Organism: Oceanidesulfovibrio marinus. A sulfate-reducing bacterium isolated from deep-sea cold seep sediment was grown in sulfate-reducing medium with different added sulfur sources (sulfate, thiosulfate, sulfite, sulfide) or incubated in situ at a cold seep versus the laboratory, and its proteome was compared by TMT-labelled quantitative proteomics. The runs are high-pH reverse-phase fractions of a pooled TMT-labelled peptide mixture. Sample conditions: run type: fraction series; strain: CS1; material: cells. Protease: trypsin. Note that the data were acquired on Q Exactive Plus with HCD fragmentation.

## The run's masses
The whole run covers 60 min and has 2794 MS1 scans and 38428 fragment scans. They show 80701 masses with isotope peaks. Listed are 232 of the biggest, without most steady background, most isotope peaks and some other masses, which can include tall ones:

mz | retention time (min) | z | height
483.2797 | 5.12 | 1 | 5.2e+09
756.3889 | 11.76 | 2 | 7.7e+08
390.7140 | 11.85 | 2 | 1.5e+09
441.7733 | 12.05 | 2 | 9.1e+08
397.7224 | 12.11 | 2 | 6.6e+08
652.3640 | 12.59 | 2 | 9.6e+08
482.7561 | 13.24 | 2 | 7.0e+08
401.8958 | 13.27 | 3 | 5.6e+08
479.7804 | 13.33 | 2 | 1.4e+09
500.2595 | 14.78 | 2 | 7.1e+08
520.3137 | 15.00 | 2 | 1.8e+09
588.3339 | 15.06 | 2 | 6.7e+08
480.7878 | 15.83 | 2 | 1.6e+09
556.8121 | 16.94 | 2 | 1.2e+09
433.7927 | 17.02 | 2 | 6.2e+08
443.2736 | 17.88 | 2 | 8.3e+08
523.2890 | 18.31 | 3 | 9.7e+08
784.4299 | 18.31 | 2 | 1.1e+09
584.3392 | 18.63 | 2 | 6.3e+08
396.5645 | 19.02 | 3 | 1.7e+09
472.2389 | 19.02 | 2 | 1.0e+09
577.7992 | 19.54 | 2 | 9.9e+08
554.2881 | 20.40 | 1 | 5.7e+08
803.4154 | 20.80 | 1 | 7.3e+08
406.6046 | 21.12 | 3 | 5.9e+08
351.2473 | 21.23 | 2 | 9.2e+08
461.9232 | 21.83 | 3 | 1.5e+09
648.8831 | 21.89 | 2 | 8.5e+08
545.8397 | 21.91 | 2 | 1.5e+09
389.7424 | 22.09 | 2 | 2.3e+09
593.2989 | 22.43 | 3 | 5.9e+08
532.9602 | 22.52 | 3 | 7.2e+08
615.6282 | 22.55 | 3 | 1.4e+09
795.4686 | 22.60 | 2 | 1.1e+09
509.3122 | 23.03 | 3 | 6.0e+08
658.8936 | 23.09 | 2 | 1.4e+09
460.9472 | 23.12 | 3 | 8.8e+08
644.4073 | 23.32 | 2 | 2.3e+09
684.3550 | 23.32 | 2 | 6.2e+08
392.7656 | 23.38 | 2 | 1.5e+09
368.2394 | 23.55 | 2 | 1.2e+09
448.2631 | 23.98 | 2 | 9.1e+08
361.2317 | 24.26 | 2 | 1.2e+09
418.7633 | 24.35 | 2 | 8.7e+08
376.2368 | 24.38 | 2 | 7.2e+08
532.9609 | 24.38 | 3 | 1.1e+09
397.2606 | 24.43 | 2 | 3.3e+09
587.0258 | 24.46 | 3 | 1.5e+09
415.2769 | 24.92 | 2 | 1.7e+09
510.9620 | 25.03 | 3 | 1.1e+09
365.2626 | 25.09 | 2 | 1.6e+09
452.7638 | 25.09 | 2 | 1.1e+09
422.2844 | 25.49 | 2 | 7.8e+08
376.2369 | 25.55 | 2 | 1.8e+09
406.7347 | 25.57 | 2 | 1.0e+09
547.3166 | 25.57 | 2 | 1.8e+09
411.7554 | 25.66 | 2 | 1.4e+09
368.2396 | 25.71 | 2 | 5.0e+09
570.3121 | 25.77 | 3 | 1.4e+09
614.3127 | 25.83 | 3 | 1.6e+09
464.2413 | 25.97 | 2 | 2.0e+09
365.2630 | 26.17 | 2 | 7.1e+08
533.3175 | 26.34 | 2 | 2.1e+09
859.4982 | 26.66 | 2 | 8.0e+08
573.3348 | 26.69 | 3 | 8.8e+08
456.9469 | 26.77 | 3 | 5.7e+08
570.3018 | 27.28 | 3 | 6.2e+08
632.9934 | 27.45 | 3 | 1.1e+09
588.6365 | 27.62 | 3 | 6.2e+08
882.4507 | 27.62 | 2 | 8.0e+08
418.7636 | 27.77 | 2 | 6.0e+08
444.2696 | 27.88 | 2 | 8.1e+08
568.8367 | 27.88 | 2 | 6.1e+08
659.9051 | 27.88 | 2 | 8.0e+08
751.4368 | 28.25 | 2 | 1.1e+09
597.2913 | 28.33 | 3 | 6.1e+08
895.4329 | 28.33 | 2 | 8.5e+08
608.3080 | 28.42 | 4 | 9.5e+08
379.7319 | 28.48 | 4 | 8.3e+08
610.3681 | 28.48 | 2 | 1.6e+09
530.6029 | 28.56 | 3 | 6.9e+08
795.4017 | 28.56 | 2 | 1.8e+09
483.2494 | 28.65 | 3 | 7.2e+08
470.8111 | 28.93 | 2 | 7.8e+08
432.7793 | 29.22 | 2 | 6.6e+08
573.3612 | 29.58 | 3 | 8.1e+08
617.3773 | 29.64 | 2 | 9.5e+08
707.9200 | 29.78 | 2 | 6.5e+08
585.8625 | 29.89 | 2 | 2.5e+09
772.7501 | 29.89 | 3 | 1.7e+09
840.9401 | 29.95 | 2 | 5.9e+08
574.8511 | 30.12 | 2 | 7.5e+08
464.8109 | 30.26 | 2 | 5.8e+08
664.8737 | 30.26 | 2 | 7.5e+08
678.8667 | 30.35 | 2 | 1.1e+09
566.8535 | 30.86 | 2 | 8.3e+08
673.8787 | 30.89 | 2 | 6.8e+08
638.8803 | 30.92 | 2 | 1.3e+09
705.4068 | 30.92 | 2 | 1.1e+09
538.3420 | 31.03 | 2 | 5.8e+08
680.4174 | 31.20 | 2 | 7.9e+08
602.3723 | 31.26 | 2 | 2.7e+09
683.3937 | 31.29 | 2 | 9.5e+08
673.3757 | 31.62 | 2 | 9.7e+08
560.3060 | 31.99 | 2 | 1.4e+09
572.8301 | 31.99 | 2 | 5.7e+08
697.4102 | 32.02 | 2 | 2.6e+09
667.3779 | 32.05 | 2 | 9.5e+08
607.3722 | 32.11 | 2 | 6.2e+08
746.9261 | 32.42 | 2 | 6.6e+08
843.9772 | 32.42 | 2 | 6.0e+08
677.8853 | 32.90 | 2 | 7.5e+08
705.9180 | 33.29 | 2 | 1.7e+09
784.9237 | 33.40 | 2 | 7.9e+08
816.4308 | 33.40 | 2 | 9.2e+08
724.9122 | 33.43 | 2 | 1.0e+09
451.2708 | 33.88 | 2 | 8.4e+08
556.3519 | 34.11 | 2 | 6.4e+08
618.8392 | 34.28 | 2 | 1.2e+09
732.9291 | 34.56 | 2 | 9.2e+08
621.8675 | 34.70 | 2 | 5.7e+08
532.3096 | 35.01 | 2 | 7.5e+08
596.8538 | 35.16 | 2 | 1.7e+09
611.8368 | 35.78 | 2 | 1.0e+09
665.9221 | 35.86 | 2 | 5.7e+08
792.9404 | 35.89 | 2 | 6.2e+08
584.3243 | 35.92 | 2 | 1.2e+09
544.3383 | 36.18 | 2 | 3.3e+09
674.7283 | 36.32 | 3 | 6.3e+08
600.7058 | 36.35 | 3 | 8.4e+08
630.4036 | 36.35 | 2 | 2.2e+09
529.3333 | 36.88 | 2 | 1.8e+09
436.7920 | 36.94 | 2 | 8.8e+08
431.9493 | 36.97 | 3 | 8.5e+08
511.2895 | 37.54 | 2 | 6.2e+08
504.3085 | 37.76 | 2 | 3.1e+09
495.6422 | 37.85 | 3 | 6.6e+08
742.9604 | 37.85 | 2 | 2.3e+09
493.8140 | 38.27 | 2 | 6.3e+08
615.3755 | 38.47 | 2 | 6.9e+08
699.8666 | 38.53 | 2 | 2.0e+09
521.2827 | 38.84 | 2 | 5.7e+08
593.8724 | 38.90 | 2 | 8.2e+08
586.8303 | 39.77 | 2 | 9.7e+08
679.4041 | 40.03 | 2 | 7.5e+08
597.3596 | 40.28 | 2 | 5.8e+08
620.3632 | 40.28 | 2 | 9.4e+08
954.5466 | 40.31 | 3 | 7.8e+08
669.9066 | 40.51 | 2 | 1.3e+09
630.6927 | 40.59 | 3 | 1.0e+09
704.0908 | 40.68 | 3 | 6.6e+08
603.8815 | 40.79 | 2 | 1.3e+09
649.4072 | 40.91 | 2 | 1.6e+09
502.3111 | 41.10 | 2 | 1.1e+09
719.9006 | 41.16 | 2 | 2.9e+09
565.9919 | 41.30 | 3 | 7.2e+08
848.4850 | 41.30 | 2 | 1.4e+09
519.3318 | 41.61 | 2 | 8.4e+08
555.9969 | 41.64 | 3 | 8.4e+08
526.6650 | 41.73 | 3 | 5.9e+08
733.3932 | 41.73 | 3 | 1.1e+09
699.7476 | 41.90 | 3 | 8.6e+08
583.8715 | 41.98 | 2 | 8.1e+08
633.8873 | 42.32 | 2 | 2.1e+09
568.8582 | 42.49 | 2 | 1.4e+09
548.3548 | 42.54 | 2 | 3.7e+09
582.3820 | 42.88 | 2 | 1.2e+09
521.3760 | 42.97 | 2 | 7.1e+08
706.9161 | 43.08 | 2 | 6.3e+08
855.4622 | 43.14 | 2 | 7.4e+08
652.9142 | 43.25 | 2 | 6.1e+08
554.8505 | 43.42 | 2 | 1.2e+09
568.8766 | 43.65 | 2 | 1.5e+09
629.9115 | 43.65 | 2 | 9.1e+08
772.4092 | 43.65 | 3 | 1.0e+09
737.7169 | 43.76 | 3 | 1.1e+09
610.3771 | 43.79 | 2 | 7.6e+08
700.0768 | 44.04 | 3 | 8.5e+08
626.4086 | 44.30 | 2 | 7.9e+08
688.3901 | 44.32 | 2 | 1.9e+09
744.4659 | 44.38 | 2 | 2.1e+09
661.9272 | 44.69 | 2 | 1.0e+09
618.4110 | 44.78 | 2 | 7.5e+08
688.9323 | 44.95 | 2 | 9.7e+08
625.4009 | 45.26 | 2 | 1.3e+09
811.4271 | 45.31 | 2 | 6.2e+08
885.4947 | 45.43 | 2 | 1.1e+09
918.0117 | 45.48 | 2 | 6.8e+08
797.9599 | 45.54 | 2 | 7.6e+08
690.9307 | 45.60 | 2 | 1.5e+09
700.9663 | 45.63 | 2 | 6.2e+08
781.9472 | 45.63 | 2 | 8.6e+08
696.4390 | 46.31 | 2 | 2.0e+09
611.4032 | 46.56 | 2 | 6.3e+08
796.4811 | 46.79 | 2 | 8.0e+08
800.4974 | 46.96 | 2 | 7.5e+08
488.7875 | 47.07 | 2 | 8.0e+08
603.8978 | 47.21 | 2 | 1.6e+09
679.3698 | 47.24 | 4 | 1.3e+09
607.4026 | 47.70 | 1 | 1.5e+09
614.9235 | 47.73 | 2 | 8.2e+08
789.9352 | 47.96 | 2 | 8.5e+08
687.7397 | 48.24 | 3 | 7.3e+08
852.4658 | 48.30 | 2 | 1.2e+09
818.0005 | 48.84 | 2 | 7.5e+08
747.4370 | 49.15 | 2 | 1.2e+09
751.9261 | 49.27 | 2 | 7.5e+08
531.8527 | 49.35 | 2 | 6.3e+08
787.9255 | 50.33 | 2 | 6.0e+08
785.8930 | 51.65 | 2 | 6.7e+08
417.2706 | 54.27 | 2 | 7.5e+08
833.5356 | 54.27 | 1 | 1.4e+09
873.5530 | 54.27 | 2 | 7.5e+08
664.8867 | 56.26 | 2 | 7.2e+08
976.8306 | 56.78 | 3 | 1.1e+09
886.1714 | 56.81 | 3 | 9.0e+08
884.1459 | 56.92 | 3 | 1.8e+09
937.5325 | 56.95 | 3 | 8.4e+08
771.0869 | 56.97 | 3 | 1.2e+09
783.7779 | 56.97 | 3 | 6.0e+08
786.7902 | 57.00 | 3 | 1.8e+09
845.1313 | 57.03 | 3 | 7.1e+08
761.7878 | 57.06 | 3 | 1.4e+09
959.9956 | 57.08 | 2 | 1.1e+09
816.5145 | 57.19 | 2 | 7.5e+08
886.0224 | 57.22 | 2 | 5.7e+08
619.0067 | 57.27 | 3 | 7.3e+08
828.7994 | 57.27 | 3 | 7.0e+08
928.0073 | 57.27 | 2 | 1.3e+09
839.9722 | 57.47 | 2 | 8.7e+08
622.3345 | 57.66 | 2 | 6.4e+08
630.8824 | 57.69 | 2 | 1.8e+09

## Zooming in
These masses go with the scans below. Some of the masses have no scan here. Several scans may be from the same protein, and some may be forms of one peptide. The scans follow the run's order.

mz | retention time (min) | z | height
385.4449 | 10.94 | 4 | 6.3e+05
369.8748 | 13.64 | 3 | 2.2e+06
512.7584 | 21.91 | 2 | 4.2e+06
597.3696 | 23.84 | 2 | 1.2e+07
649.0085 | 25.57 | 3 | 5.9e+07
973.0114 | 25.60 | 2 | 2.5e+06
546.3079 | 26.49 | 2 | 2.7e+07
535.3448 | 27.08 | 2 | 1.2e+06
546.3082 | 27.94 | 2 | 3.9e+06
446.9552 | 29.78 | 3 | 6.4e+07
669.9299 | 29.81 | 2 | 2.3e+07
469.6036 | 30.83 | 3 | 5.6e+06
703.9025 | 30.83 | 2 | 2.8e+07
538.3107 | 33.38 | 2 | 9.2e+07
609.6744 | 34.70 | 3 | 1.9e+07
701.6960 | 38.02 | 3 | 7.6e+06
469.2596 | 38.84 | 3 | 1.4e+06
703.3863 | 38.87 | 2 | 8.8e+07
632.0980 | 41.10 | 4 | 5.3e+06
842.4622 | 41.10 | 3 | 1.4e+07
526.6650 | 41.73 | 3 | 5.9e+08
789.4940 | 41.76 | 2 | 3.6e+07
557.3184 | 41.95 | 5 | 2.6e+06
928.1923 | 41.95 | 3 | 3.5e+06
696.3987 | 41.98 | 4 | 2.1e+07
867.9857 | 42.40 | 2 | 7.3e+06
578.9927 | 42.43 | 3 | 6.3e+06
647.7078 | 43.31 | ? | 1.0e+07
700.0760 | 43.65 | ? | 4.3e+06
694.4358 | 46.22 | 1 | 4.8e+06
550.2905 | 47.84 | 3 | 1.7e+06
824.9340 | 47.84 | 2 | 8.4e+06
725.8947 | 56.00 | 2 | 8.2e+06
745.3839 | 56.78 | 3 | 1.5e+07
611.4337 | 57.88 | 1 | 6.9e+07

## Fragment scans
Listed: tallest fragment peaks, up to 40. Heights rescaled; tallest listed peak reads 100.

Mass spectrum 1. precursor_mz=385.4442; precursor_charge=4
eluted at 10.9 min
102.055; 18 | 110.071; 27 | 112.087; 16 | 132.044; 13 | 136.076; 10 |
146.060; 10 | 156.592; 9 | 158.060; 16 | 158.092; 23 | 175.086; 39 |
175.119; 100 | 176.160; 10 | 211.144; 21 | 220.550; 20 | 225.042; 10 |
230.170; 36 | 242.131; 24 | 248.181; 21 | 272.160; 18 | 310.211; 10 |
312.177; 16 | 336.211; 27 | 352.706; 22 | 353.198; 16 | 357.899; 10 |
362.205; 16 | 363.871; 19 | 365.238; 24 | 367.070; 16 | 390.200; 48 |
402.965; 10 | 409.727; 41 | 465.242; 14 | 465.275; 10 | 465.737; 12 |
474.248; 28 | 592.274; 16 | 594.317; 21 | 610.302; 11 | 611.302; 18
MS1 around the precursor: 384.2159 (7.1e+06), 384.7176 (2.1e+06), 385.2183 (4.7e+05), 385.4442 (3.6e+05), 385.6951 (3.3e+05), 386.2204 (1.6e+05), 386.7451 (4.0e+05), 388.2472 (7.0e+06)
Best candidate: no confident match

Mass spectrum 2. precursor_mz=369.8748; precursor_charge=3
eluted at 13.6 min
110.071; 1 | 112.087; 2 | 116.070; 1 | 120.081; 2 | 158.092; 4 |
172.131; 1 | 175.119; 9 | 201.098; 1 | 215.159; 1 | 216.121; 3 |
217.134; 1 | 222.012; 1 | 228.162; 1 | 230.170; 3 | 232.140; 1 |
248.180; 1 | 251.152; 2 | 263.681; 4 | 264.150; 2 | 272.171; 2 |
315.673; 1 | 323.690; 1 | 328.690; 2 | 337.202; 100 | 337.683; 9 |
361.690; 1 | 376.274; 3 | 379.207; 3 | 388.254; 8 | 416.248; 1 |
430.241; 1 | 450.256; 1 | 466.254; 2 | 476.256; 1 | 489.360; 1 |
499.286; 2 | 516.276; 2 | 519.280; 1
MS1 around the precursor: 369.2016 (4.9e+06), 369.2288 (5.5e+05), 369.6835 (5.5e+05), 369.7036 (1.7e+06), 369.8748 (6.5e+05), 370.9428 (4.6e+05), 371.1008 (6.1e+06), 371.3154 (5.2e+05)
Best candidate: [TMT6plex]-RDEVFGR, moderate
Annotated peaks:
175.119: y1
158.092: y1-NH3
230.170: whole tag
379.207: y3
120.081: imm F
112.087: imm R-NH3
251.152: b2^2+
315.673: b3^2+
232.140: y2

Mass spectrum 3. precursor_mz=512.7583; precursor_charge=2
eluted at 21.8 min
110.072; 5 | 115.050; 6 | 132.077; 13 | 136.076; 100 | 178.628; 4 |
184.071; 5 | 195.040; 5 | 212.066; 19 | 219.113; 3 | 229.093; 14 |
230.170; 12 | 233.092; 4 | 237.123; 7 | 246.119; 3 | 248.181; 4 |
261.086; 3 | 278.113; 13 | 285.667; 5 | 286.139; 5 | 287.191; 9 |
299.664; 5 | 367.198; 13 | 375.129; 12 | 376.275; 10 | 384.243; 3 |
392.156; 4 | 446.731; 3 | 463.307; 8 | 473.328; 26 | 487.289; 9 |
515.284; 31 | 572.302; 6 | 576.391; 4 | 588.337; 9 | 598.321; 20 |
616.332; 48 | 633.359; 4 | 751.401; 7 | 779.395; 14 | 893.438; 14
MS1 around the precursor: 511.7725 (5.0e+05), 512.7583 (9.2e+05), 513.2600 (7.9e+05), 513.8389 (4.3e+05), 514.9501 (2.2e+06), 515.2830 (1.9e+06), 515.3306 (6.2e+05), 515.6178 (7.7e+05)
Best candidate: no reliable match

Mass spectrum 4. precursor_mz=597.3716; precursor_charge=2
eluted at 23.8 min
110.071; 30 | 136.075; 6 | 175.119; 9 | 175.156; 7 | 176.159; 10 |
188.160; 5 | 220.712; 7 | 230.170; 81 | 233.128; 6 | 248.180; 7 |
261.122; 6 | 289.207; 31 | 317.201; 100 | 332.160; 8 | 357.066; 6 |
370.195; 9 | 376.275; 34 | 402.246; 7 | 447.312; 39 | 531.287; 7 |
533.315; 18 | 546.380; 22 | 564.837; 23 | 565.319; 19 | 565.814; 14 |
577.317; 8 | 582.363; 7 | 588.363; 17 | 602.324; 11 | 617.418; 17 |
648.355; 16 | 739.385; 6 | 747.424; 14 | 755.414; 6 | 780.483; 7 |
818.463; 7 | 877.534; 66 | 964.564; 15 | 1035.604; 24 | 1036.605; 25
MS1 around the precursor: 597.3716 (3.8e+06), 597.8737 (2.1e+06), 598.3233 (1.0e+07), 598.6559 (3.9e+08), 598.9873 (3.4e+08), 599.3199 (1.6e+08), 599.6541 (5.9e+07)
Best candidate: [TMT6plex]-SPYAVAK[TMT6plex], very high
Annotated peaks:
317.201: b1
230.170: whole tag
877.534: y6
447.312: y2
376.275: y1
289.207: a1
546.380: y3
588.363: parent-H2O^2+
617.418: y4
648.355: b4
747.424: b5
332.160: internal PYA
577.317: b3
780.483: y5
818.463: b6
261.122: internal PY
233.128: internal PY-CO
136.075: imm Y

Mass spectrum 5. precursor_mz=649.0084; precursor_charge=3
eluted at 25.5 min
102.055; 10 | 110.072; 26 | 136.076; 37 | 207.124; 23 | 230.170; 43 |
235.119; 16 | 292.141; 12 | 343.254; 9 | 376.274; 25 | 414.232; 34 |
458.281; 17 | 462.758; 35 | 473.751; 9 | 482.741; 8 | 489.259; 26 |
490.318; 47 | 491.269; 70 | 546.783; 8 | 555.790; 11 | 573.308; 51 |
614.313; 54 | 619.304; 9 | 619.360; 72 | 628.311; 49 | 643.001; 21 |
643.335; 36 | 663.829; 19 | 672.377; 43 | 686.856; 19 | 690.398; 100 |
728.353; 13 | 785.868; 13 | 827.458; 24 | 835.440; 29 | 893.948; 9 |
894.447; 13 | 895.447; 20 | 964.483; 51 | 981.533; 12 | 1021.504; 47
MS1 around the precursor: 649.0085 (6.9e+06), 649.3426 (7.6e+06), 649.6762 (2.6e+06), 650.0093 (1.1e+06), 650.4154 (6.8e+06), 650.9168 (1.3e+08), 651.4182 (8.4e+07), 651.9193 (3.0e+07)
Best candidate: [TMT6plex]-IDDVYEGPHAENK[TMT6plex], very high
Annotated peaks:
690.398: y4
619.360: y3
491.269: y7^2+
964.483: b6
573.308: b3
628.311: b9^2+
1021.504: b7
490.318: y2
672.377: b4
230.170: whole tag
136.076: imm Y
643.335: parent-NH3^3+
462.758: y6^2+
414.232: y5^2+
835.440: b5
110.072: imm H
376.274: y1
827.458: y5
207.124: internal PH-CO
643.001: parent-H2O^3+
663.829: b10^2+
686.856: y10^2+
458.281: b2
235.119: internal PH
728.353: b11^2+
292.141: internal GPH
981.533: y7
555.790: y8^2+
102.055: imm E
619.304: b9-H2O^2+
343.254: b1
546.783: y8-H2O^2+

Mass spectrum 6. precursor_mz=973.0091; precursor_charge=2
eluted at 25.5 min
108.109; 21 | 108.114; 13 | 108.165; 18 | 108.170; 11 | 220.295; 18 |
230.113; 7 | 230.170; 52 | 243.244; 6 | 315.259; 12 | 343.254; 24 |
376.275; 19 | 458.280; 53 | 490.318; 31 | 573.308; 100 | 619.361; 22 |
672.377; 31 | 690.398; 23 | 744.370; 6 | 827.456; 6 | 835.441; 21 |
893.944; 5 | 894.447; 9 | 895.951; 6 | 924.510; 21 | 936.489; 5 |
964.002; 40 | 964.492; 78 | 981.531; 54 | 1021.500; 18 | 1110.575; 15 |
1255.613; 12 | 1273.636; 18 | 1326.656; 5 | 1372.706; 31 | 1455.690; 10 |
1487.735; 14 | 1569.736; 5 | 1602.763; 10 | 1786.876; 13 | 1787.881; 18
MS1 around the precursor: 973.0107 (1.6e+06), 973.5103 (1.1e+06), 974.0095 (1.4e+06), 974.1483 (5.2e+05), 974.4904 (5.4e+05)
The same neutral mass as scan 5, in a different charge state and at about the same time. The peaks in common include scan 5's b5, b7, y1, y2, y3, y4, y5 and y7.
Best candidate: [TMT6plex]-IDDVYEGPHAENK[TMT6plex], very high
Annotated peaks:
573.308: b3
981.531: y7
458.280: b2
230.170: whole tag
964.002: parent-H2O^2+
490.318: y2
1372.706: y10
672.377: b4
343.254: b1
690.398: y4
619.361: y3
924.510: y6
835.441: b5
376.275: y1
1273.636: y9
1021.500: b7
1110.575: y8
1487.735: y11
1255.613: b9
315.259: a1
1602.763: y12
1455.690: b11
827.456: y5
744.370: y11^2+
1569.736: b12
1326.656: b10

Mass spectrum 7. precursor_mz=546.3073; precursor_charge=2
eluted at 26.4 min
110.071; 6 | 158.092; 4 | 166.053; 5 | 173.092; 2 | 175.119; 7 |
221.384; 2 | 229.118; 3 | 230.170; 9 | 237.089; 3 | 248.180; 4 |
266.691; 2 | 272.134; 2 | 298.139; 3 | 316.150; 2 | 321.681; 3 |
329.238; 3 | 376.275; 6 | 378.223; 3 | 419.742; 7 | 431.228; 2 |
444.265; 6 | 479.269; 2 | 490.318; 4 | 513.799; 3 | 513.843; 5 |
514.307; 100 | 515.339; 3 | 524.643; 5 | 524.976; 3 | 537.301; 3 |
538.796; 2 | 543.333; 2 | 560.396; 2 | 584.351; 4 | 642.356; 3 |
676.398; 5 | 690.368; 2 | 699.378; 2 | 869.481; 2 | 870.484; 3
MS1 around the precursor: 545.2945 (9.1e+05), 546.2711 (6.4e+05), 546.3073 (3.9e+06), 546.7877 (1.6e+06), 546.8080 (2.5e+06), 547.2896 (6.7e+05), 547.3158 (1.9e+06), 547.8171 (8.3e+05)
Best candidate: [TMT6plex]-VDVM[Oxidation]LGGR, high
Annotated peaks:
514.307: parent-CH4SO^2+
230.170: whole tag
175.119: y1
444.265: b2
584.351: y6-CH4SO
158.092: y1-NH3
515.339: a3
537.301: parent-H2O^2+
329.238: b1
272.134: y3-NH3
690.368: b4
699.378: y7-CH4SO
543.333: b3

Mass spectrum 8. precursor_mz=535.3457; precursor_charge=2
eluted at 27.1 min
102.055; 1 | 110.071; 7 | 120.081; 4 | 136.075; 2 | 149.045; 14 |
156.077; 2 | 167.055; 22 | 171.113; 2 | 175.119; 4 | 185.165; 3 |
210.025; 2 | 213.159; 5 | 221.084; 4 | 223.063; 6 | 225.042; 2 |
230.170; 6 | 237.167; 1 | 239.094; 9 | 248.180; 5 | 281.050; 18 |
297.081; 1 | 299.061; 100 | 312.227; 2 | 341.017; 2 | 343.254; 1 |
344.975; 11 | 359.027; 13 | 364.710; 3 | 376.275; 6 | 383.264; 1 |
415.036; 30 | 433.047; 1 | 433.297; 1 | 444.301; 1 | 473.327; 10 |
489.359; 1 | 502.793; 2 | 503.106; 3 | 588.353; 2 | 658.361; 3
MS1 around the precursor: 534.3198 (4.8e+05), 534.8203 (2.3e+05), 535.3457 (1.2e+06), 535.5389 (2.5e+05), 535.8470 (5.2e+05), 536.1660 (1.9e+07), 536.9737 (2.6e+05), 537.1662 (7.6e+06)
Best candidate: VIVAVDPK[TMT6plex], high
Annotated peaks:
473.327: y2
376.275: y1
230.170: whole tag
213.159: b2
185.165: a2
312.227: b3
588.353: y3
383.264: b4

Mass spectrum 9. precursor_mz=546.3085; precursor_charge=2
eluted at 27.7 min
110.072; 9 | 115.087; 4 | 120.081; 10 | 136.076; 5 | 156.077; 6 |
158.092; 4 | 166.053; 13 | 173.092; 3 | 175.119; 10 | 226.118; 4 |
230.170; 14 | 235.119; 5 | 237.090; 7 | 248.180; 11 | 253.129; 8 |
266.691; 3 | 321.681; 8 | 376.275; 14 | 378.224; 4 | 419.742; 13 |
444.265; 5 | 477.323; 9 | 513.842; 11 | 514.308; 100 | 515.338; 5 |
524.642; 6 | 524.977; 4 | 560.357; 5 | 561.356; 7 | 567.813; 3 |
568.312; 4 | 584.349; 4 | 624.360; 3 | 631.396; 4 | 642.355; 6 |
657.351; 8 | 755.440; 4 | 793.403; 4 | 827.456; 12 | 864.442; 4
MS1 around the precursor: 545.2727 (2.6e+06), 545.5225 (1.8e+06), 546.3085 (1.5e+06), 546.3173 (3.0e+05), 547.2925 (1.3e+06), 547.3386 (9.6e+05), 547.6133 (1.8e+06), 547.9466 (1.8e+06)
Best candidate: [TMT6plex]-VDVM[Oxidation]LGGR, high
Annotated peaks:
514.308: parent-CH4SO^2+
230.170: whole tag
175.119: y1
444.265: b2
515.338: a3
584.349: y6-CH4SO
158.092: y1-NH3

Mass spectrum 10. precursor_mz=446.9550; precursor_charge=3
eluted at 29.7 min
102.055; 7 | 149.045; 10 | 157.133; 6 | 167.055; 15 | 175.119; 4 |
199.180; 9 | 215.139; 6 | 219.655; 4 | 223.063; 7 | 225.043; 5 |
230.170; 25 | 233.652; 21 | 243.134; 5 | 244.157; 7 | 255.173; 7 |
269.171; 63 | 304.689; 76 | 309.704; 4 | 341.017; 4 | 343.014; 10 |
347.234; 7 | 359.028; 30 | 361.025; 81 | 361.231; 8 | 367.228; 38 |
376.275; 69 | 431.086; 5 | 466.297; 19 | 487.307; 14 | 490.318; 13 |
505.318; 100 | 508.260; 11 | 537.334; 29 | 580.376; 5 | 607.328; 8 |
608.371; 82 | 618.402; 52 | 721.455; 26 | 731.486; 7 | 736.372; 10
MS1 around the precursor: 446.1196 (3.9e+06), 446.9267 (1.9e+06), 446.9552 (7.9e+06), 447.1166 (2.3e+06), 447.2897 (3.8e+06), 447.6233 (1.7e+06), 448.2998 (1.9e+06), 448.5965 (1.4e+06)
Best candidate: [TMT6plex]-HVAALLEK[TMT6plex], very high
Annotated peaks:
505.318: y2
608.371: b4
304.689: b4^2+
376.275: y1
269.171: b3^2+
618.402: y3
367.228: b1
537.334: b3
721.455: b5
230.170: whole tag
233.652: b2^2+
466.297: b2
487.307: y2-H2O
361.231: b5^2+
102.055: imm E
244.157: y2-H2O^2+
731.486: y4
215.139: internal LE-CO
243.134: internal LE
580.376: a4
309.704: y3^2+

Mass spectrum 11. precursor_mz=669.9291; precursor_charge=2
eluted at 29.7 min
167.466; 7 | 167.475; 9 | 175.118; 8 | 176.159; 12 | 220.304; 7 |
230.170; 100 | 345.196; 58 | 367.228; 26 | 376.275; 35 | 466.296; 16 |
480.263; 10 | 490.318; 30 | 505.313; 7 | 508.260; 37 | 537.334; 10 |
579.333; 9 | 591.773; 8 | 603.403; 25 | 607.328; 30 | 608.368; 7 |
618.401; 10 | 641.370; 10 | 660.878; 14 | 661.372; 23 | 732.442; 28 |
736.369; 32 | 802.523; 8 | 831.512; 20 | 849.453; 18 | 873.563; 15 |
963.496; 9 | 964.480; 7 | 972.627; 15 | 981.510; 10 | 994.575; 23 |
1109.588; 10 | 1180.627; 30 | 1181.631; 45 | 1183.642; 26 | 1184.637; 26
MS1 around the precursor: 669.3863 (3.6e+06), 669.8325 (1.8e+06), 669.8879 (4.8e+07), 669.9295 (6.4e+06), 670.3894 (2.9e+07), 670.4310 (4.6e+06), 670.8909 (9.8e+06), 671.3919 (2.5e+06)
Same neutral mass as scan 10, at another charge and at about the same time. The peaks in common include that scan's b1, b2, b3, b4, y1, y2 and y3.
Best candidate: [TMT6plex]-HVAALLEK[TMT6plex], very high
Annotated peaks:
230.170: whole tag
376.275: y1
367.228: b1
466.296: b2
972.627: y7
873.563: y6
537.334: b3
618.401: y3
802.523: y5
608.368: b4
505.313: y2
Another precursor seems to contribute: [TMT6plex]-DYVELNK[TMT6plex]/2 at m/z 669.89, with y2 490.318, b2 508.260, y3 603.403, b3 607.328, y4 732.442, b4 736.369, y5 831.512, b5 849.453, b6 963.496, y6 994.575

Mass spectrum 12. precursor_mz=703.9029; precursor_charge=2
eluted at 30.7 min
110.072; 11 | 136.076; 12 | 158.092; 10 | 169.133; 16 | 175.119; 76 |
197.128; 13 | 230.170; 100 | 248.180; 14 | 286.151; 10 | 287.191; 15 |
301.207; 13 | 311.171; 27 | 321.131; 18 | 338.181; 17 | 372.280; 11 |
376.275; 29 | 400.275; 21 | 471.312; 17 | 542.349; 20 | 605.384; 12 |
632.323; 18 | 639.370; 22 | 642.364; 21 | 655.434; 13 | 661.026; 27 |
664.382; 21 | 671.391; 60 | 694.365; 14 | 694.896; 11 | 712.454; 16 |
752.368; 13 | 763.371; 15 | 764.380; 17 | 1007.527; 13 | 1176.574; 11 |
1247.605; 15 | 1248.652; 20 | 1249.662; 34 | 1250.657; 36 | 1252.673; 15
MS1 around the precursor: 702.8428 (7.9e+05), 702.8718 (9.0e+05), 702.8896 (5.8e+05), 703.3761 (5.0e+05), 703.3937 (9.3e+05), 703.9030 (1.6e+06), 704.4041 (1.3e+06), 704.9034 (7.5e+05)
Best candidate: [TMT6plex]-GLAALGYTQQR, very high
Annotated peaks:
230.170: whole tag
175.119: y1
400.275: b2
542.349: b4
471.312: b3
712.454: b6
287.191: b1
655.434: b5
1007.527: y9
752.368: y6
136.076: imm Y
372.280: a2
694.896: parent-H2O^2+
286.151: y2-NH3
158.092: y1-NH3

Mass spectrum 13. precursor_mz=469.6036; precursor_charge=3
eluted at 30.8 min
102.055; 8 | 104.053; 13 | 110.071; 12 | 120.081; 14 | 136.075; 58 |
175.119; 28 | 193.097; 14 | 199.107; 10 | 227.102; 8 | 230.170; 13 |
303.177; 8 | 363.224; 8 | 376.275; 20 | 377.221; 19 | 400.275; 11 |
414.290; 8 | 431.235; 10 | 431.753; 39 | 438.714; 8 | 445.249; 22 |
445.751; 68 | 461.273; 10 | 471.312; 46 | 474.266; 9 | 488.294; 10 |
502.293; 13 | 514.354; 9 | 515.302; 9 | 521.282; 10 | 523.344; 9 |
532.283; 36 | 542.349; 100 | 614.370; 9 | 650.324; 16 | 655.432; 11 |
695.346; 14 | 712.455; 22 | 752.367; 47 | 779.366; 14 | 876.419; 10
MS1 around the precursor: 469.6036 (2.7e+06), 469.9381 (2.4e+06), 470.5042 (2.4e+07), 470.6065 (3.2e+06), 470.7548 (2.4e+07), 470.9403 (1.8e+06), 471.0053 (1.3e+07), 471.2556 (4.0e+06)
The same neutral mass as scan 12, at another charge and at about the same time. The peaks in common include that scan's b2, b3, b4, b5, b6, y1 and y6.
Best candidate: [TMT6plex]-GLAALGYTQQR, very high
Annotated peaks:
542.349: b4
136.075: imm Y
752.367: y6
471.312: b3
532.283: y4
175.119: y1
712.455: b6
695.346: y5
230.170: whole tag
400.275: b2
655.432: b5
431.235: y3
514.354: a4
303.177: y2

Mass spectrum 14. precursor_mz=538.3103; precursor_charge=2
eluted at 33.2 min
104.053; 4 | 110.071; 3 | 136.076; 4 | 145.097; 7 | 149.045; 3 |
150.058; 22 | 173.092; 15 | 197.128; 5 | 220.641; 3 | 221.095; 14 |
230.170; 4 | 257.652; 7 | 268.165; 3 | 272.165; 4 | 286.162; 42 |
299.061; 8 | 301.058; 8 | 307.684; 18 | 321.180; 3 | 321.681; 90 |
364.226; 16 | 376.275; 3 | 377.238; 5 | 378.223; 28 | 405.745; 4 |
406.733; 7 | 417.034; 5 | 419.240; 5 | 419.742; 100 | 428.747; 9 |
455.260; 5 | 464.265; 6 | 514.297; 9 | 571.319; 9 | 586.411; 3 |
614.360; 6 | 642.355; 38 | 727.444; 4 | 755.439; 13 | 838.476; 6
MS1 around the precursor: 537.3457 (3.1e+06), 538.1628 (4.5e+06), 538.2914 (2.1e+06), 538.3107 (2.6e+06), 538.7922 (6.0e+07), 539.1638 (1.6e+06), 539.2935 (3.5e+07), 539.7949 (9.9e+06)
Best candidate: [TMT6plex]-VDVMLGGR, low
Annotated peaks:
230.170: whole tag
104.053: imm M

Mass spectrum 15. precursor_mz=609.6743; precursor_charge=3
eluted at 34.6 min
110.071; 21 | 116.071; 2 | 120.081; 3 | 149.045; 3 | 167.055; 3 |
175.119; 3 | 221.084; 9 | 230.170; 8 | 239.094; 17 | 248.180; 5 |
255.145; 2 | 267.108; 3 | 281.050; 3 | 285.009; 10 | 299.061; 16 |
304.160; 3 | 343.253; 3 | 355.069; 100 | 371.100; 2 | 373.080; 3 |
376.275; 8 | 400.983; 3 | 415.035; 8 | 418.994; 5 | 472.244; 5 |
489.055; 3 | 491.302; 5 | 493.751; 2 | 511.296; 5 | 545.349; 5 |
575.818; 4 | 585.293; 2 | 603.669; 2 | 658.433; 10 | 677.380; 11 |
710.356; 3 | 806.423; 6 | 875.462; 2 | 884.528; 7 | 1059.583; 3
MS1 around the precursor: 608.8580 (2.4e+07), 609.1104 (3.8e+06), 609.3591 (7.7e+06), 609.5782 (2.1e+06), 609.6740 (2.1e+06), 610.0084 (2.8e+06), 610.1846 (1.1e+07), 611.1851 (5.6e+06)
Best candidate: [TMT6plex]-LTTIPEHEWDK[TMT6plex], very high
Annotated peaks:
110.071: imm H
677.380: y3
658.433: b4
376.275: y1
230.170: whole tag
884.528: b6
806.423: y4
491.302: y2
545.349: b3
472.244: y5^2+
511.296: b7^2+
575.818: b8^2+
343.253: b1
585.293: y7^2+
603.669: parent-H2O^3+

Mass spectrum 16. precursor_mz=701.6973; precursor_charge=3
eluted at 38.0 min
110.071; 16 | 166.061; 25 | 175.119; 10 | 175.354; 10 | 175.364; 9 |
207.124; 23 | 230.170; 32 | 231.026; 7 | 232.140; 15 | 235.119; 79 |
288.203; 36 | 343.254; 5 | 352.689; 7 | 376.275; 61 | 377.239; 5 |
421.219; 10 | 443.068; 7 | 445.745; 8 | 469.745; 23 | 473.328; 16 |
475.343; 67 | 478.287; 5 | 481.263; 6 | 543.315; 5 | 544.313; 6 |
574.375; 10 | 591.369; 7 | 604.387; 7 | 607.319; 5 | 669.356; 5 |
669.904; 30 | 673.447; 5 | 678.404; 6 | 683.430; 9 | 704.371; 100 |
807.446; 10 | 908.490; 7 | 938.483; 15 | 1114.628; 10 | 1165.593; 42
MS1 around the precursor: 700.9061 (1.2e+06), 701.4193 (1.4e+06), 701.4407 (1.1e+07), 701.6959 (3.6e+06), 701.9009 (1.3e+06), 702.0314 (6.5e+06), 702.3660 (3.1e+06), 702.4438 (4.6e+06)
Best candidate: [TMT6plex]-FTLSETAADPHPFVEGR, very high
Annotated peaks:
704.371: y6
1165.593: b9
230.170: whole tag
469.745: y8^2+
110.071: imm H
232.140: y2
938.483: y8
807.446: b5
421.219: y7^2+
175.119: y1
591.369: b3
352.689: y6^2+
908.490: b6
678.404: b4
478.287: b2
377.239: b1
607.319: y5

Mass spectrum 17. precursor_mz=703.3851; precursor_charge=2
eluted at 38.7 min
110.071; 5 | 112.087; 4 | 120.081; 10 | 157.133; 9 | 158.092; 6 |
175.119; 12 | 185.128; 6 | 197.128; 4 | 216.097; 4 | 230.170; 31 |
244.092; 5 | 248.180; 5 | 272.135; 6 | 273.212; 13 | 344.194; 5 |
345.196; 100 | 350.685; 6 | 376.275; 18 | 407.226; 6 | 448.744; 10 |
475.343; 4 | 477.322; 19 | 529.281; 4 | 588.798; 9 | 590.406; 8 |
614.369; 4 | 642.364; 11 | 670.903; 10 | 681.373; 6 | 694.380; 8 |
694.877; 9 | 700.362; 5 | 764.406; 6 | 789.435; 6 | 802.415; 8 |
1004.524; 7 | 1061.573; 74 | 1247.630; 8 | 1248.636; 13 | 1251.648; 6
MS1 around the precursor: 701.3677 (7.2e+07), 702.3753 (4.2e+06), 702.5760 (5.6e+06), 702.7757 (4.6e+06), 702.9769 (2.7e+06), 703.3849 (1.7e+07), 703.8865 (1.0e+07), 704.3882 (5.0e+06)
Best candidate: [TMT6plex]-DPSIFTNLGGR, very high
Annotated peaks:
345.196: b1
1061.573: y10
230.170: whole tag
175.119: y1
642.364: b4
120.081: imm F
694.877: parent-NH3^2+
694.380: parent-H2O^2+
1004.524: b7
764.406: y7
158.092: y1-NH3
272.135: y3-NH3
789.435: b5
529.281: b3
216.097: internal TN
112.087: imm R-NH3
614.369: a4

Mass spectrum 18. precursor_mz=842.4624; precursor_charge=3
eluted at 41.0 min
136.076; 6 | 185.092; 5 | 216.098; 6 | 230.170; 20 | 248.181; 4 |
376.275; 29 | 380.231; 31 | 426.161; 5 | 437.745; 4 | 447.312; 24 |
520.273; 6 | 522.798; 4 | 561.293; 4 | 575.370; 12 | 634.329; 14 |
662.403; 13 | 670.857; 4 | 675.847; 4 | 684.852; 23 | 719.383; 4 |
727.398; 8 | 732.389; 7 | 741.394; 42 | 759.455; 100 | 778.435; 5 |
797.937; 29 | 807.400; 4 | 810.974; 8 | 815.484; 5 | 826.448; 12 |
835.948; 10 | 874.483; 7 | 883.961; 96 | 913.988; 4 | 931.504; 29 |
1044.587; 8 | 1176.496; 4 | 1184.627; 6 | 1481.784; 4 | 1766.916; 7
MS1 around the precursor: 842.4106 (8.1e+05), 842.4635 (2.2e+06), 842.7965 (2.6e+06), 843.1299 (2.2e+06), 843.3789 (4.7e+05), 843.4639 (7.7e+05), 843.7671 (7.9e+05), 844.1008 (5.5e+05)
Best candidate: [TMT6plex]-YYRPTEVETLLGDPSQAK[TMT6plex], very high
Annotated peaks:
759.455: y5
883.961: b13^2+
741.394: b10^2+
380.231: y5^2+
376.275: y1
931.504: y7
797.937: b11^2+
447.312: y2
684.852: b9^2+
230.170: whole tag
634.329: b8^2+
662.403: y4
826.448: b12^2+
575.370: y3
1044.587: y8
732.389: b10-H2O^2+
1766.916: b13
874.483: y6
216.098: internal SQ
136.076: imm Y
520.273: b6^2+
185.092: internal PS
1481.784: b10
675.847: b9-H2O^2+
522.798: y8^2+
561.293: b7-NH3^2+
437.745: y6^2+

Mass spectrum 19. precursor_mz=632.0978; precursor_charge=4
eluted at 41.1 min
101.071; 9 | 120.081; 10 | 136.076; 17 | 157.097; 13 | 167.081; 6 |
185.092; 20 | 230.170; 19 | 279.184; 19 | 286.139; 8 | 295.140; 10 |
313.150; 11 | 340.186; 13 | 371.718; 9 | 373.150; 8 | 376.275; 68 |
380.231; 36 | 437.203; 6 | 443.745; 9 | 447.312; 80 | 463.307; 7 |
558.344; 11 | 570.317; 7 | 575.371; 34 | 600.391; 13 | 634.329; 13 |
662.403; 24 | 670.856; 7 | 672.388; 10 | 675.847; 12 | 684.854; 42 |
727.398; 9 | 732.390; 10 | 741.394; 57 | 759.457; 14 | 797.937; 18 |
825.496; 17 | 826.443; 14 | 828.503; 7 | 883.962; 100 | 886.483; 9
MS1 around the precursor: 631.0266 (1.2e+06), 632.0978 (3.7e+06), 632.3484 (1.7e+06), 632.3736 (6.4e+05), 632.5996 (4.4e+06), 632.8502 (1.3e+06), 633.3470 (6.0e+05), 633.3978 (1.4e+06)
The same neutral mass as scan 18, at another charge and at about the same time. Shared peaks include scan 18's b12^2+, b13^2+, y1, y2, y3, y4, y5 and y5^2+.
Best candidate: [TMT6plex]-YYRPTEVETLLGDPSQAK[TMT6plex], very high
Annotated peaks:
883.962: b13^2+
447.312: y2
376.275: y1
741.394: b10^2+
684.854: b9^2+
380.231: y5^2+
575.371: y3
662.403: y4
185.092: internal PS
230.170: whole tag
797.937: b11^2+
136.076: imm Y
826.443: b12^2+
759.457: y5
157.097: internal PS-CO
634.329: b8^2+
675.847: b9-H2O^2+
558.344: y3-NH3
313.150: internal PSQ
732.390: b10-H2O^2+
295.140: internal PSQ-H2O
101.071: imm Q
371.718: y5-NH3^2+
286.139: internal LGD
167.081: internal PS-H2O

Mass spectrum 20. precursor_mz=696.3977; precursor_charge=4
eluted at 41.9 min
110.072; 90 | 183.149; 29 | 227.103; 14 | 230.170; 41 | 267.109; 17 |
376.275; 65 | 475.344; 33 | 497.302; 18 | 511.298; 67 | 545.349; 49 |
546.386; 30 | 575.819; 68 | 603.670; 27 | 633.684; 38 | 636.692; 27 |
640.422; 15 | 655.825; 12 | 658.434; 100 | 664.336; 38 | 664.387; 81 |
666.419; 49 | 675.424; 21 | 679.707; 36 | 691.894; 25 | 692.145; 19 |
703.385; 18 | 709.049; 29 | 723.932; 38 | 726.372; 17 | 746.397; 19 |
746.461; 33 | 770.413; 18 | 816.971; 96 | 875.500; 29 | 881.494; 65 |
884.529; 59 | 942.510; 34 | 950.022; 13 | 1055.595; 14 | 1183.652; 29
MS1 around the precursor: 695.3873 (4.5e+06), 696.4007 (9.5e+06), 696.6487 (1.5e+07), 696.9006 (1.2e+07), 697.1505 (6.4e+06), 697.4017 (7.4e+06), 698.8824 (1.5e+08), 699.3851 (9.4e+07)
Relative to scan 15, the neutral mass is about 955.56 Da heavier. Shared peaks include that scan's b3, b4, b6, b7^2+, b8^2+ and y1. Shifted by that mass, divided by the ion's charge: that scan's y5^2+ to 950.022 (y12^2+ here).
Best candidate: [TMT6plex]-LTTIPEHEWDK[TMT6plex]VEAEAVK[TMT6plex], very high
Annotated peaks:
658.434: b4
816.971: y10^2+
110.072: imm H
575.819: b8^2+
511.298: b7^2+
881.494: y11^2+
376.275: y1
884.529: b6
545.349: b3
666.419: y8^2+
230.170: whole tag
723.932: y9^2+
633.684: y12^3+
679.707: b13^3+
746.461: y5
475.344: y2
546.386: y3
709.049: y14^3+
875.500: y6
636.692: b12^3+
603.670: b11^3+
691.894: parent-H2O^4+
675.424: y4
692.145: parent-NH3^4+
746.397: b15^3+
703.385: b14^3+
726.372: b10^2+
267.109: internal EH
640.422: b4-H2O
227.103: internal PE
950.022: y12^2+

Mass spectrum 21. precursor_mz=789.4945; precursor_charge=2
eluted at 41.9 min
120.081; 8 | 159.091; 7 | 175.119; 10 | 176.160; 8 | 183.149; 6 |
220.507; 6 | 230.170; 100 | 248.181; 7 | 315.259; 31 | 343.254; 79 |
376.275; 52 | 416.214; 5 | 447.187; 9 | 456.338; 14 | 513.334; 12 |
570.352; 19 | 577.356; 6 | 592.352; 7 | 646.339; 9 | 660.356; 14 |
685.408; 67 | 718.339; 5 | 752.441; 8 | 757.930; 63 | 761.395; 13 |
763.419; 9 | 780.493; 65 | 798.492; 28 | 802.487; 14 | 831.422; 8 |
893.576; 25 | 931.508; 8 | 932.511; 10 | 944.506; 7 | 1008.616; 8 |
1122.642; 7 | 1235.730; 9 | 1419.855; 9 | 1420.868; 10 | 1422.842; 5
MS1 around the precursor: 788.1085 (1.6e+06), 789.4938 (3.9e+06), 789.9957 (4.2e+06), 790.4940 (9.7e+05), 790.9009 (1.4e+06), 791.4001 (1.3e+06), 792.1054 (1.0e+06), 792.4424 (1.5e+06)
Best candidate: [TMT6plex]-ILNDIPIGHK[TMT6plex], very high
Annotated peaks:
230.170: whole tag
343.254: b1
685.408: b4
780.493: y5
376.275: y1
315.259: a1
798.492: b5
893.576: y6
570.352: y3
456.338: b2
513.334: y2
1235.730: y9
1122.642: y8

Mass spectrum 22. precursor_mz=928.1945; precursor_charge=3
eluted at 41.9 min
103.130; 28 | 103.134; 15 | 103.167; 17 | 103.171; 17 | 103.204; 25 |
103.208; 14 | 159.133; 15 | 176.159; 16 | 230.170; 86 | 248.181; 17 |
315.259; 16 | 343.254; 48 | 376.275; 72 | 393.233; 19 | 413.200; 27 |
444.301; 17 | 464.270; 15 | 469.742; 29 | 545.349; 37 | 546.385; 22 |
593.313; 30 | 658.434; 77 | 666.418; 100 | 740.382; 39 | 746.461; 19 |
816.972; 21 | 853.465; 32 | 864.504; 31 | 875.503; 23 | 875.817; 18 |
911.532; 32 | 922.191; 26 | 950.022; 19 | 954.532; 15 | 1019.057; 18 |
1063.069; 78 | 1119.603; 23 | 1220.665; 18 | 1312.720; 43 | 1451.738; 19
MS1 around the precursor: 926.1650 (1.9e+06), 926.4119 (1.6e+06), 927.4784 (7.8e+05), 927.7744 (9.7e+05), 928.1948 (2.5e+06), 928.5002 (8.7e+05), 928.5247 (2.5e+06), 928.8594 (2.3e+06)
Same neutral mass as scan 20, at another charge and at about the same time. The peaks in common include that scan's b4, y1, y3, y5, y6, y8^2+, y10^2+ and y12^2+.
Best candidate: [TMT6plex]-LTTIPEHEWDK[TMT6plex]VEAEAVK[TMT6plex], very high
Annotated peaks:
666.418: y8^2+
230.170: whole tag
1063.069: y14^2+
658.434: b4
376.275: y1
343.254: b1
545.349: b3
922.191: parent-H2O^3+
1119.603: y15^2+
875.503: y6
546.385: y3
816.972: y10^2+
950.022: y12^2+
746.461: y5
1451.738: b10
1019.057: b13^2+
1220.665: y17^2+
444.301: b2
315.259: a1
954.532: b12^2+

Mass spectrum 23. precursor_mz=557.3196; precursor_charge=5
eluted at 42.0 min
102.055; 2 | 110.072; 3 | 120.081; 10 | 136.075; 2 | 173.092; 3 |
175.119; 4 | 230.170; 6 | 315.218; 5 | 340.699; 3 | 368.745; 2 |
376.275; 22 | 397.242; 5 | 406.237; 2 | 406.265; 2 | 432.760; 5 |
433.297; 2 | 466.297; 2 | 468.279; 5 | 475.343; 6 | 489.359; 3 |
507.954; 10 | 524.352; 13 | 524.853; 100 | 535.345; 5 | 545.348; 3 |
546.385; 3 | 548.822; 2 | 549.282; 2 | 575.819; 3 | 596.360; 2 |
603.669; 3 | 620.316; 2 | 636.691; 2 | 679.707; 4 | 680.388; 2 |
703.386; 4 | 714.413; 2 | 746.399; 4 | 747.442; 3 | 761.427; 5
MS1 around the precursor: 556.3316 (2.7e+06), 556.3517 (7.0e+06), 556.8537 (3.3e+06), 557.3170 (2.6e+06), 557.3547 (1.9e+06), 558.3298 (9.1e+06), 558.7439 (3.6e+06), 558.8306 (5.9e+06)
The same neutral mass as scan 22, at another charge and at about the same time. The peaks in common include scan 22's b3, y1 and y3.
Best candidate: [TMT6plex]-LTTIPEHEWDK[TMT6plex]VEAEAVK[TMT6plex], very high
Annotated peaks:
376.275: y1
475.343: y2
230.170: whole tag
746.399: b15^3+
679.707: b13^3+
703.386: b14^3+
110.072: imm H
603.669: b11^3+
545.348: b3
575.819: b8^2+
546.385: y3
102.055: imm E
636.691: b12^3+

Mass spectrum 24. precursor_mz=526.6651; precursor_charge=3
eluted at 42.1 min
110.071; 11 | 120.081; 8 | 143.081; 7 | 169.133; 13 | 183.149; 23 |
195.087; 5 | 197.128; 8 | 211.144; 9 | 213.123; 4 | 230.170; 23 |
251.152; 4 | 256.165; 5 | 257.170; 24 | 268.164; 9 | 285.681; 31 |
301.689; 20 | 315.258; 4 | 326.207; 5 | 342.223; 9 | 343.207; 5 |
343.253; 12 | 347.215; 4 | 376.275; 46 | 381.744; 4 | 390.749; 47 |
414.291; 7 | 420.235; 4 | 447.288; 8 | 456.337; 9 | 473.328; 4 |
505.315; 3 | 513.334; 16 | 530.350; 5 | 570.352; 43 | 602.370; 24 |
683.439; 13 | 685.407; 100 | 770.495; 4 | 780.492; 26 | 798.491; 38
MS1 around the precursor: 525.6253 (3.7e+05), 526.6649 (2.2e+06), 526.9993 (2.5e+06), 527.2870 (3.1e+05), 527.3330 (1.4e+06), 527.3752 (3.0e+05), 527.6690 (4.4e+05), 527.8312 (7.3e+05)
The same neutral mass as scan 21, in a different charge state and at about the same time. Shared peaks include that scan's b1, b2, b4, b5, y1, y2, y3 and y5.
Best candidate: [TMT6plex]-ILNDIPIGHK[TMT6plex], very high
Annotated peaks:
685.407: b4
390.749: y5^2+
376.275: y1
570.352: y3
798.491: b5
285.681: y3^2+
780.492: y5
257.170: y2^2+
183.149: internal IP-CO
230.170: whole tag
513.334: y2
683.439: y4
343.253: b1
110.071: imm H
211.144: internal IP
268.164: internal PIG
456.337: b2
342.223: y4^2+
447.288: y6^2+
195.087: internal GH
315.258: a1
770.495: a5

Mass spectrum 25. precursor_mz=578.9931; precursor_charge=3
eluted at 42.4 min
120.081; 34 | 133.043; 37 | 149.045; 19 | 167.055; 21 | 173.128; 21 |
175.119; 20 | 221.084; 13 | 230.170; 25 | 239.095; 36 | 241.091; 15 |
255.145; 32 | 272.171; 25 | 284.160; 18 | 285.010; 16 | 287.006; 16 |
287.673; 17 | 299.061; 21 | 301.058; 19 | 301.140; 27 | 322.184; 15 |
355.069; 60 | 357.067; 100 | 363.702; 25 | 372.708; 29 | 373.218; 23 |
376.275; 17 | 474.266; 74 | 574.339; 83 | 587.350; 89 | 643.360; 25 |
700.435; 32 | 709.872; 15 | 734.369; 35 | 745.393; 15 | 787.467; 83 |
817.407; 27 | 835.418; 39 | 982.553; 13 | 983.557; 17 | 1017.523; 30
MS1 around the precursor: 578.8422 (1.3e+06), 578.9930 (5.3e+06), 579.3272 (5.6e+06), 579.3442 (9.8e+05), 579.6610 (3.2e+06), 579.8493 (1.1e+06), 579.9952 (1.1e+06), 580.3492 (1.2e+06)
Best candidate: [TMT6plex]-STGVC[Carbamidomethyl]TLSILTTPR, very high
Annotated peaks:
587.350: y5
787.467: y7
574.339: b4
474.266: y4
835.418: b6
133.043: imm C(cam)
734.369: b5
700.435: y6
255.145: y2-NH3
1017.523: b8-H2O
817.407: b6-H2O
230.170: whole tag
272.171: y2
373.218: y3
175.119: y1

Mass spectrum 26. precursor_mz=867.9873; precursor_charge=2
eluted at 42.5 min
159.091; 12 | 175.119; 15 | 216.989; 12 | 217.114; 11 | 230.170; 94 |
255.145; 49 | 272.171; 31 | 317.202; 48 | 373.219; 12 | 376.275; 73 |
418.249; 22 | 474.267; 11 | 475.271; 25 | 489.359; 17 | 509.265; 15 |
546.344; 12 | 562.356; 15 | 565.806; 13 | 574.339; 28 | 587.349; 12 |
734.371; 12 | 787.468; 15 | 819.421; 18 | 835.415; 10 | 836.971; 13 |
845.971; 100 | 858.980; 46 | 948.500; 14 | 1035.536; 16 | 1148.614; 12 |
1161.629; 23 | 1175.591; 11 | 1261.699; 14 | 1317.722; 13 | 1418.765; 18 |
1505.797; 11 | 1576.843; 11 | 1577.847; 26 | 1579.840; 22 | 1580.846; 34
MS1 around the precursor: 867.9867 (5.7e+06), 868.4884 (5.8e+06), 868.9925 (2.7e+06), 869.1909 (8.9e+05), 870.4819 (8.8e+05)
Same neutral mass as scan 25, at another charge and at about the same time. Shared peaks include scan 25's b5, b6, y1, y2, y3, y4, y5 and y7.
Best candidate: [TMT6plex]-STGVC[Carbamidomethyl]TLSILTTPR, very high
Annotated peaks:
230.170: whole tag
255.145: y2-NH3
317.202: b1
858.980: parent-H2O^2+
272.171: y2
574.339: b4
475.271: b3
1161.629: y10
418.249: b2
1418.765: y13
1035.536: b8
787.468: y7
175.119: y1
1261.699: b10
948.500: b7
1317.722: y12
587.349: y5
1148.614: b9
734.371: b5
373.219: y3
546.344: a4
474.267: y4
835.415: b6

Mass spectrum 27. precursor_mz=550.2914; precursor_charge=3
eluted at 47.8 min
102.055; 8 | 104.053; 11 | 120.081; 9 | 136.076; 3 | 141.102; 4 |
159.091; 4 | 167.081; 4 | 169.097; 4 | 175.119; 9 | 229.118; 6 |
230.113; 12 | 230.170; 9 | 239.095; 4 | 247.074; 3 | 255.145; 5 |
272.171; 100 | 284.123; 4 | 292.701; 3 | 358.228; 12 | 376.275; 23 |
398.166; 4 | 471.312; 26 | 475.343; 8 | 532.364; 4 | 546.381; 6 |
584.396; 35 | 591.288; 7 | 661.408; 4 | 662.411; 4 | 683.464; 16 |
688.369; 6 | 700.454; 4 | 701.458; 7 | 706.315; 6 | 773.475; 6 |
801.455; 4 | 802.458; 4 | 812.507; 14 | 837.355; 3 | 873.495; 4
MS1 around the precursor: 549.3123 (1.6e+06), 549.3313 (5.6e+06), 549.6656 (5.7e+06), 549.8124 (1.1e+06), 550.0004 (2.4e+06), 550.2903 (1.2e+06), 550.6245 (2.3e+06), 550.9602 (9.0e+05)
Best candidate: [TMT6plex]-QLLVEMDGFDPR, very high
Annotated peaks:
272.171: y2
584.396: b3
471.312: b2
683.464: b4
812.507: b5
358.228: b1
104.053: imm M
175.119: y1
120.081: imm F
230.170: whole tag
102.055: imm E
591.288: y5
229.118: internal VE
706.315: y6
255.145: y2-NH3
837.355: y7
247.074: internal MD

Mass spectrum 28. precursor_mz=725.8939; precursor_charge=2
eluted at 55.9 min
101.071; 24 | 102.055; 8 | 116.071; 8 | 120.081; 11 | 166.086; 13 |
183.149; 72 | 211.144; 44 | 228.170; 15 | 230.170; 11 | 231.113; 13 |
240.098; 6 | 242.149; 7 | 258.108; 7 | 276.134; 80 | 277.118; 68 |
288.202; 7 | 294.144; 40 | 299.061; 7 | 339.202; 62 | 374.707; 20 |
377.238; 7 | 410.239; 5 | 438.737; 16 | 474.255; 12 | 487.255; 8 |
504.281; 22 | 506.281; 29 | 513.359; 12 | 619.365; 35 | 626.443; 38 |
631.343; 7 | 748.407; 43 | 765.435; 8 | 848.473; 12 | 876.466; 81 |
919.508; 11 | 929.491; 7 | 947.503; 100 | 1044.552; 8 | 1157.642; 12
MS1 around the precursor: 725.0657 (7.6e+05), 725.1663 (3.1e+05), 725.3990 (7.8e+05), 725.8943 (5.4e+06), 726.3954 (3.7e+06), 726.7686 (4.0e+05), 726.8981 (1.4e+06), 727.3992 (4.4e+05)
Best candidate: [TMT6plex]-FEIEQAPIQF, very high
Annotated peaks:
947.503: b6
876.466: b5
276.134: y2-H2O
183.149: internal PI-CO
277.118: y2-NH3
339.202: internal PIQ
211.144: internal PI
748.407: b4
294.144: y2
619.365: b3
506.281: b2
101.071: imm Q
504.281: y4
166.086: y1
1157.642: b8
848.473: a5
120.081: imm F
919.508: a6
230.170: whole tag
102.055: imm E
487.255: y4-NH3
1044.552: b7
242.149: internal IQ
258.108: internal EQ
377.238: b1
929.491: b6-H2O
240.098: internal EQ-H2O
410.239: internal QAPI

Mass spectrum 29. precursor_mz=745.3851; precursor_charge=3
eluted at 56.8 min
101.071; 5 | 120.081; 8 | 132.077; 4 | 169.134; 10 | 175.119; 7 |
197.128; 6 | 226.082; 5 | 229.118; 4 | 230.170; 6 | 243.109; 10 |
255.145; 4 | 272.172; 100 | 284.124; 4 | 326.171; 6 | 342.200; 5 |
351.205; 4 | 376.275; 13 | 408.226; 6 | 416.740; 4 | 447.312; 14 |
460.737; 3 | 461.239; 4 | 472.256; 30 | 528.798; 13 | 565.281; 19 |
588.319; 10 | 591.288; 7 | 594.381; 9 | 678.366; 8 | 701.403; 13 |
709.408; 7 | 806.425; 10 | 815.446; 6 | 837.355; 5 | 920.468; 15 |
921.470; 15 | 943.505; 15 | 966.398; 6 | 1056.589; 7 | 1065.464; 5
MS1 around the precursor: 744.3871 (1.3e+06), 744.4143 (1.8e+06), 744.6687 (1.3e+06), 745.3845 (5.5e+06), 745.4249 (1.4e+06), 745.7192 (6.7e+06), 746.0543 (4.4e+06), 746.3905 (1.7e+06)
Against scan 27, the neutral mass is about 585.28 Da heavier. Shared peaks include scan 27's y1, y2, y5 and y7. Moved by the same mass: scan 27's b1 to 943.505 (b6 here), b2 to 1056.589 (b7 here).
Best candidate: [TMT6plex]-EQTLNQLLVEMDGFDPR, very high
Annotated peaks:
272.172: y2
943.505: b6
701.403: b4
588.319: b3
243.109: internal NQ
120.081: imm F
175.119: y1
1056.589: b7
591.288: y5
815.446: b5
230.170: whole tag
966.398: y8
1065.464: y9
342.200: internal LVE
101.071: imm Q
837.355: y7
229.118: internal VE
255.145: y2-NH3

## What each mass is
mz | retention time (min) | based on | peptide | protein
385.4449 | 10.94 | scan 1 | not assigned | -
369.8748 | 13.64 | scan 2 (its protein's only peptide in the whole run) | [TMT6plex]-RDEVFGR (uncertain) | Acetate--CoA ligase family protein (A0ABX6NHH9), if the peptide is right (rests on one peptide)
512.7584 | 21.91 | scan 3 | not assigned | -
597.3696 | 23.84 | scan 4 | [TMT6plex]-SPYAVAK[TMT6plex] | gmd
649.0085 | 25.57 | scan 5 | [TMT6plex]-IDDVYEGPHAENK[TMT6plex] | gmd
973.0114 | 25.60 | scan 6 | [TMT6plex]-IDDVYEGPHAENK[TMT6plex] | gmd
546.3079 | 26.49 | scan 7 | [TMT6plex]-VDVM[Oxidation]LGGR | ftsH
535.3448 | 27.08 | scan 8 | VIVAVDPK[TMT6plex] | gmd
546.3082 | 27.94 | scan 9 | [TMT6plex]-VDVM[Oxidation]LGGR | ftsH
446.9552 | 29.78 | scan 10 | [TMT6plex]-HVAALLEK[TMT6plex] | ftsH
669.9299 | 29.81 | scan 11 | [TMT6plex]-HVAALLEK[TMT6plex] | ftsH
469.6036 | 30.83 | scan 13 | [TMT6plex]-GLAALGYTQQR | ftsH
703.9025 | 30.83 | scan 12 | [TMT6plex]-GLAALGYTQQR | ftsH
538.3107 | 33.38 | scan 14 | [TMT6plex]-VDVMLGGR (uncertain) | ftsH, if the peptide is right
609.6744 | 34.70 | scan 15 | [TMT6plex]-LTTIPEHEWDK[TMT6plex] | C4-dicarboxylate ABC transporter (A0A6P1ZCY8)
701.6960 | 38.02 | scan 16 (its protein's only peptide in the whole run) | [TMT6plex]-FTLSETAADPHPFVEGR | Glycosyltransferase family 1 protein (A0ABX6NCI2) (rests on one peptide)
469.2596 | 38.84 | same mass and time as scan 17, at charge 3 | [TMT6plex]-DPSIFTNLGGR | ftsH
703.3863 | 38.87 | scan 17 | [TMT6plex]-DPSIFTNLGGR | ftsH
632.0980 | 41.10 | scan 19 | [TMT6plex]-YYRPTEVETLLGDPSQAK[TMT6plex] | gmd
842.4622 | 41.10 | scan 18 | [TMT6plex]-YYRPTEVETLLGDPSQAK[TMT6plex] | gmd
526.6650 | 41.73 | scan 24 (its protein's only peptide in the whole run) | [TMT6plex]-ILNDIPIGHK[TMT6plex] | Flagellar biosynthesis protein FlgA (A0A6P1ZDE8) (rests on one peptide)
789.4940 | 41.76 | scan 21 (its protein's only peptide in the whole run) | [TMT6plex]-ILNDIPIGHK[TMT6plex] | Flagellar biosynthesis protein FlgA (A0A6P1ZDE8) (rests on one peptide)
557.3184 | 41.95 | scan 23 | [TMT6plex]-LTTIPEHEWDK[TMT6plex]VEAEAVK[TMT6plex] | C4-dicarboxylate ABC transporter (A0A6P1ZCY8)
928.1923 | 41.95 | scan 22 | [TMT6plex]-LTTIPEHEWDK[TMT6plex]VEAEAVK[TMT6plex] | C4-dicarboxylate ABC transporter (A0A6P1ZCY8)
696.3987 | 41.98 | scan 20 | [TMT6plex]-LTTIPEHEWDK[TMT6plex]VEAEAVK[TMT6plex] | C4-dicarboxylate ABC transporter (A0A6P1ZCY8)
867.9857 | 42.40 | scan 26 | [TMT6plex]-STGVC[Carbamidomethyl]TLSILTTPR | AraC family transcriptional regulator (A0A6P1ZDI3)
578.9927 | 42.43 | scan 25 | [TMT6plex]-STGVC[Carbamidomethyl]TLSILTTPR | AraC family transcriptional regulator (A0A6P1ZDI3)
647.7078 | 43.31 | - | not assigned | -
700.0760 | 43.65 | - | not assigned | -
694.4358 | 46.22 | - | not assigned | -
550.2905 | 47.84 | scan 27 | [TMT6plex]-QLLVEMDGFDPR | ftsH
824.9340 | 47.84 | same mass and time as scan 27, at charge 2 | [TMT6plex]-QLLVEMDGFDPR | ftsH
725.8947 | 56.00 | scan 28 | [TMT6plex]-FEIEQAPIQF | AraC family transcriptional regulator (A0A6P1ZDI3)
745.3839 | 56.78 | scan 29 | [TMT6plex]-EQTLNQLLVEMDGFDPR | ftsH
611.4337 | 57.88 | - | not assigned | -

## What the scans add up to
- Scans 4, 5, 6, 8, 18 and 19: 4 peptides of GDP-mannose 4,6-dehydratase (gmd, A0A6P1ZKI0). These scans cover residues 44-56, 155-161 and 293-318 of its 362 residues.
- Scans 7, 9, 10, 11, 12, 13, 17, 27 and 29: 6 peptides of ATP-dependent zinc metalloprotease FtsH (ftsH, A0A6P1ZDY7). These scans cover residues 196-206, 295-311, 463-473, 490-497 and 580-587 of its 652 residues. Scan 14 may belong here too.
- Scans 15, 20, 22 and 23: 2 peptides of C4-dicarboxylate ABC transporter (DQK91_17960, A0A6P1ZCY8). These scans cover residues 298-315 of its 352 residues.
- Scans 25, 26 and 28: 2 peptides of AraC family transcriptional regulator (DQK91_18670, A0A6P1ZDI3). These scans cover residues 59-68 and 114-127 of its 327 residues.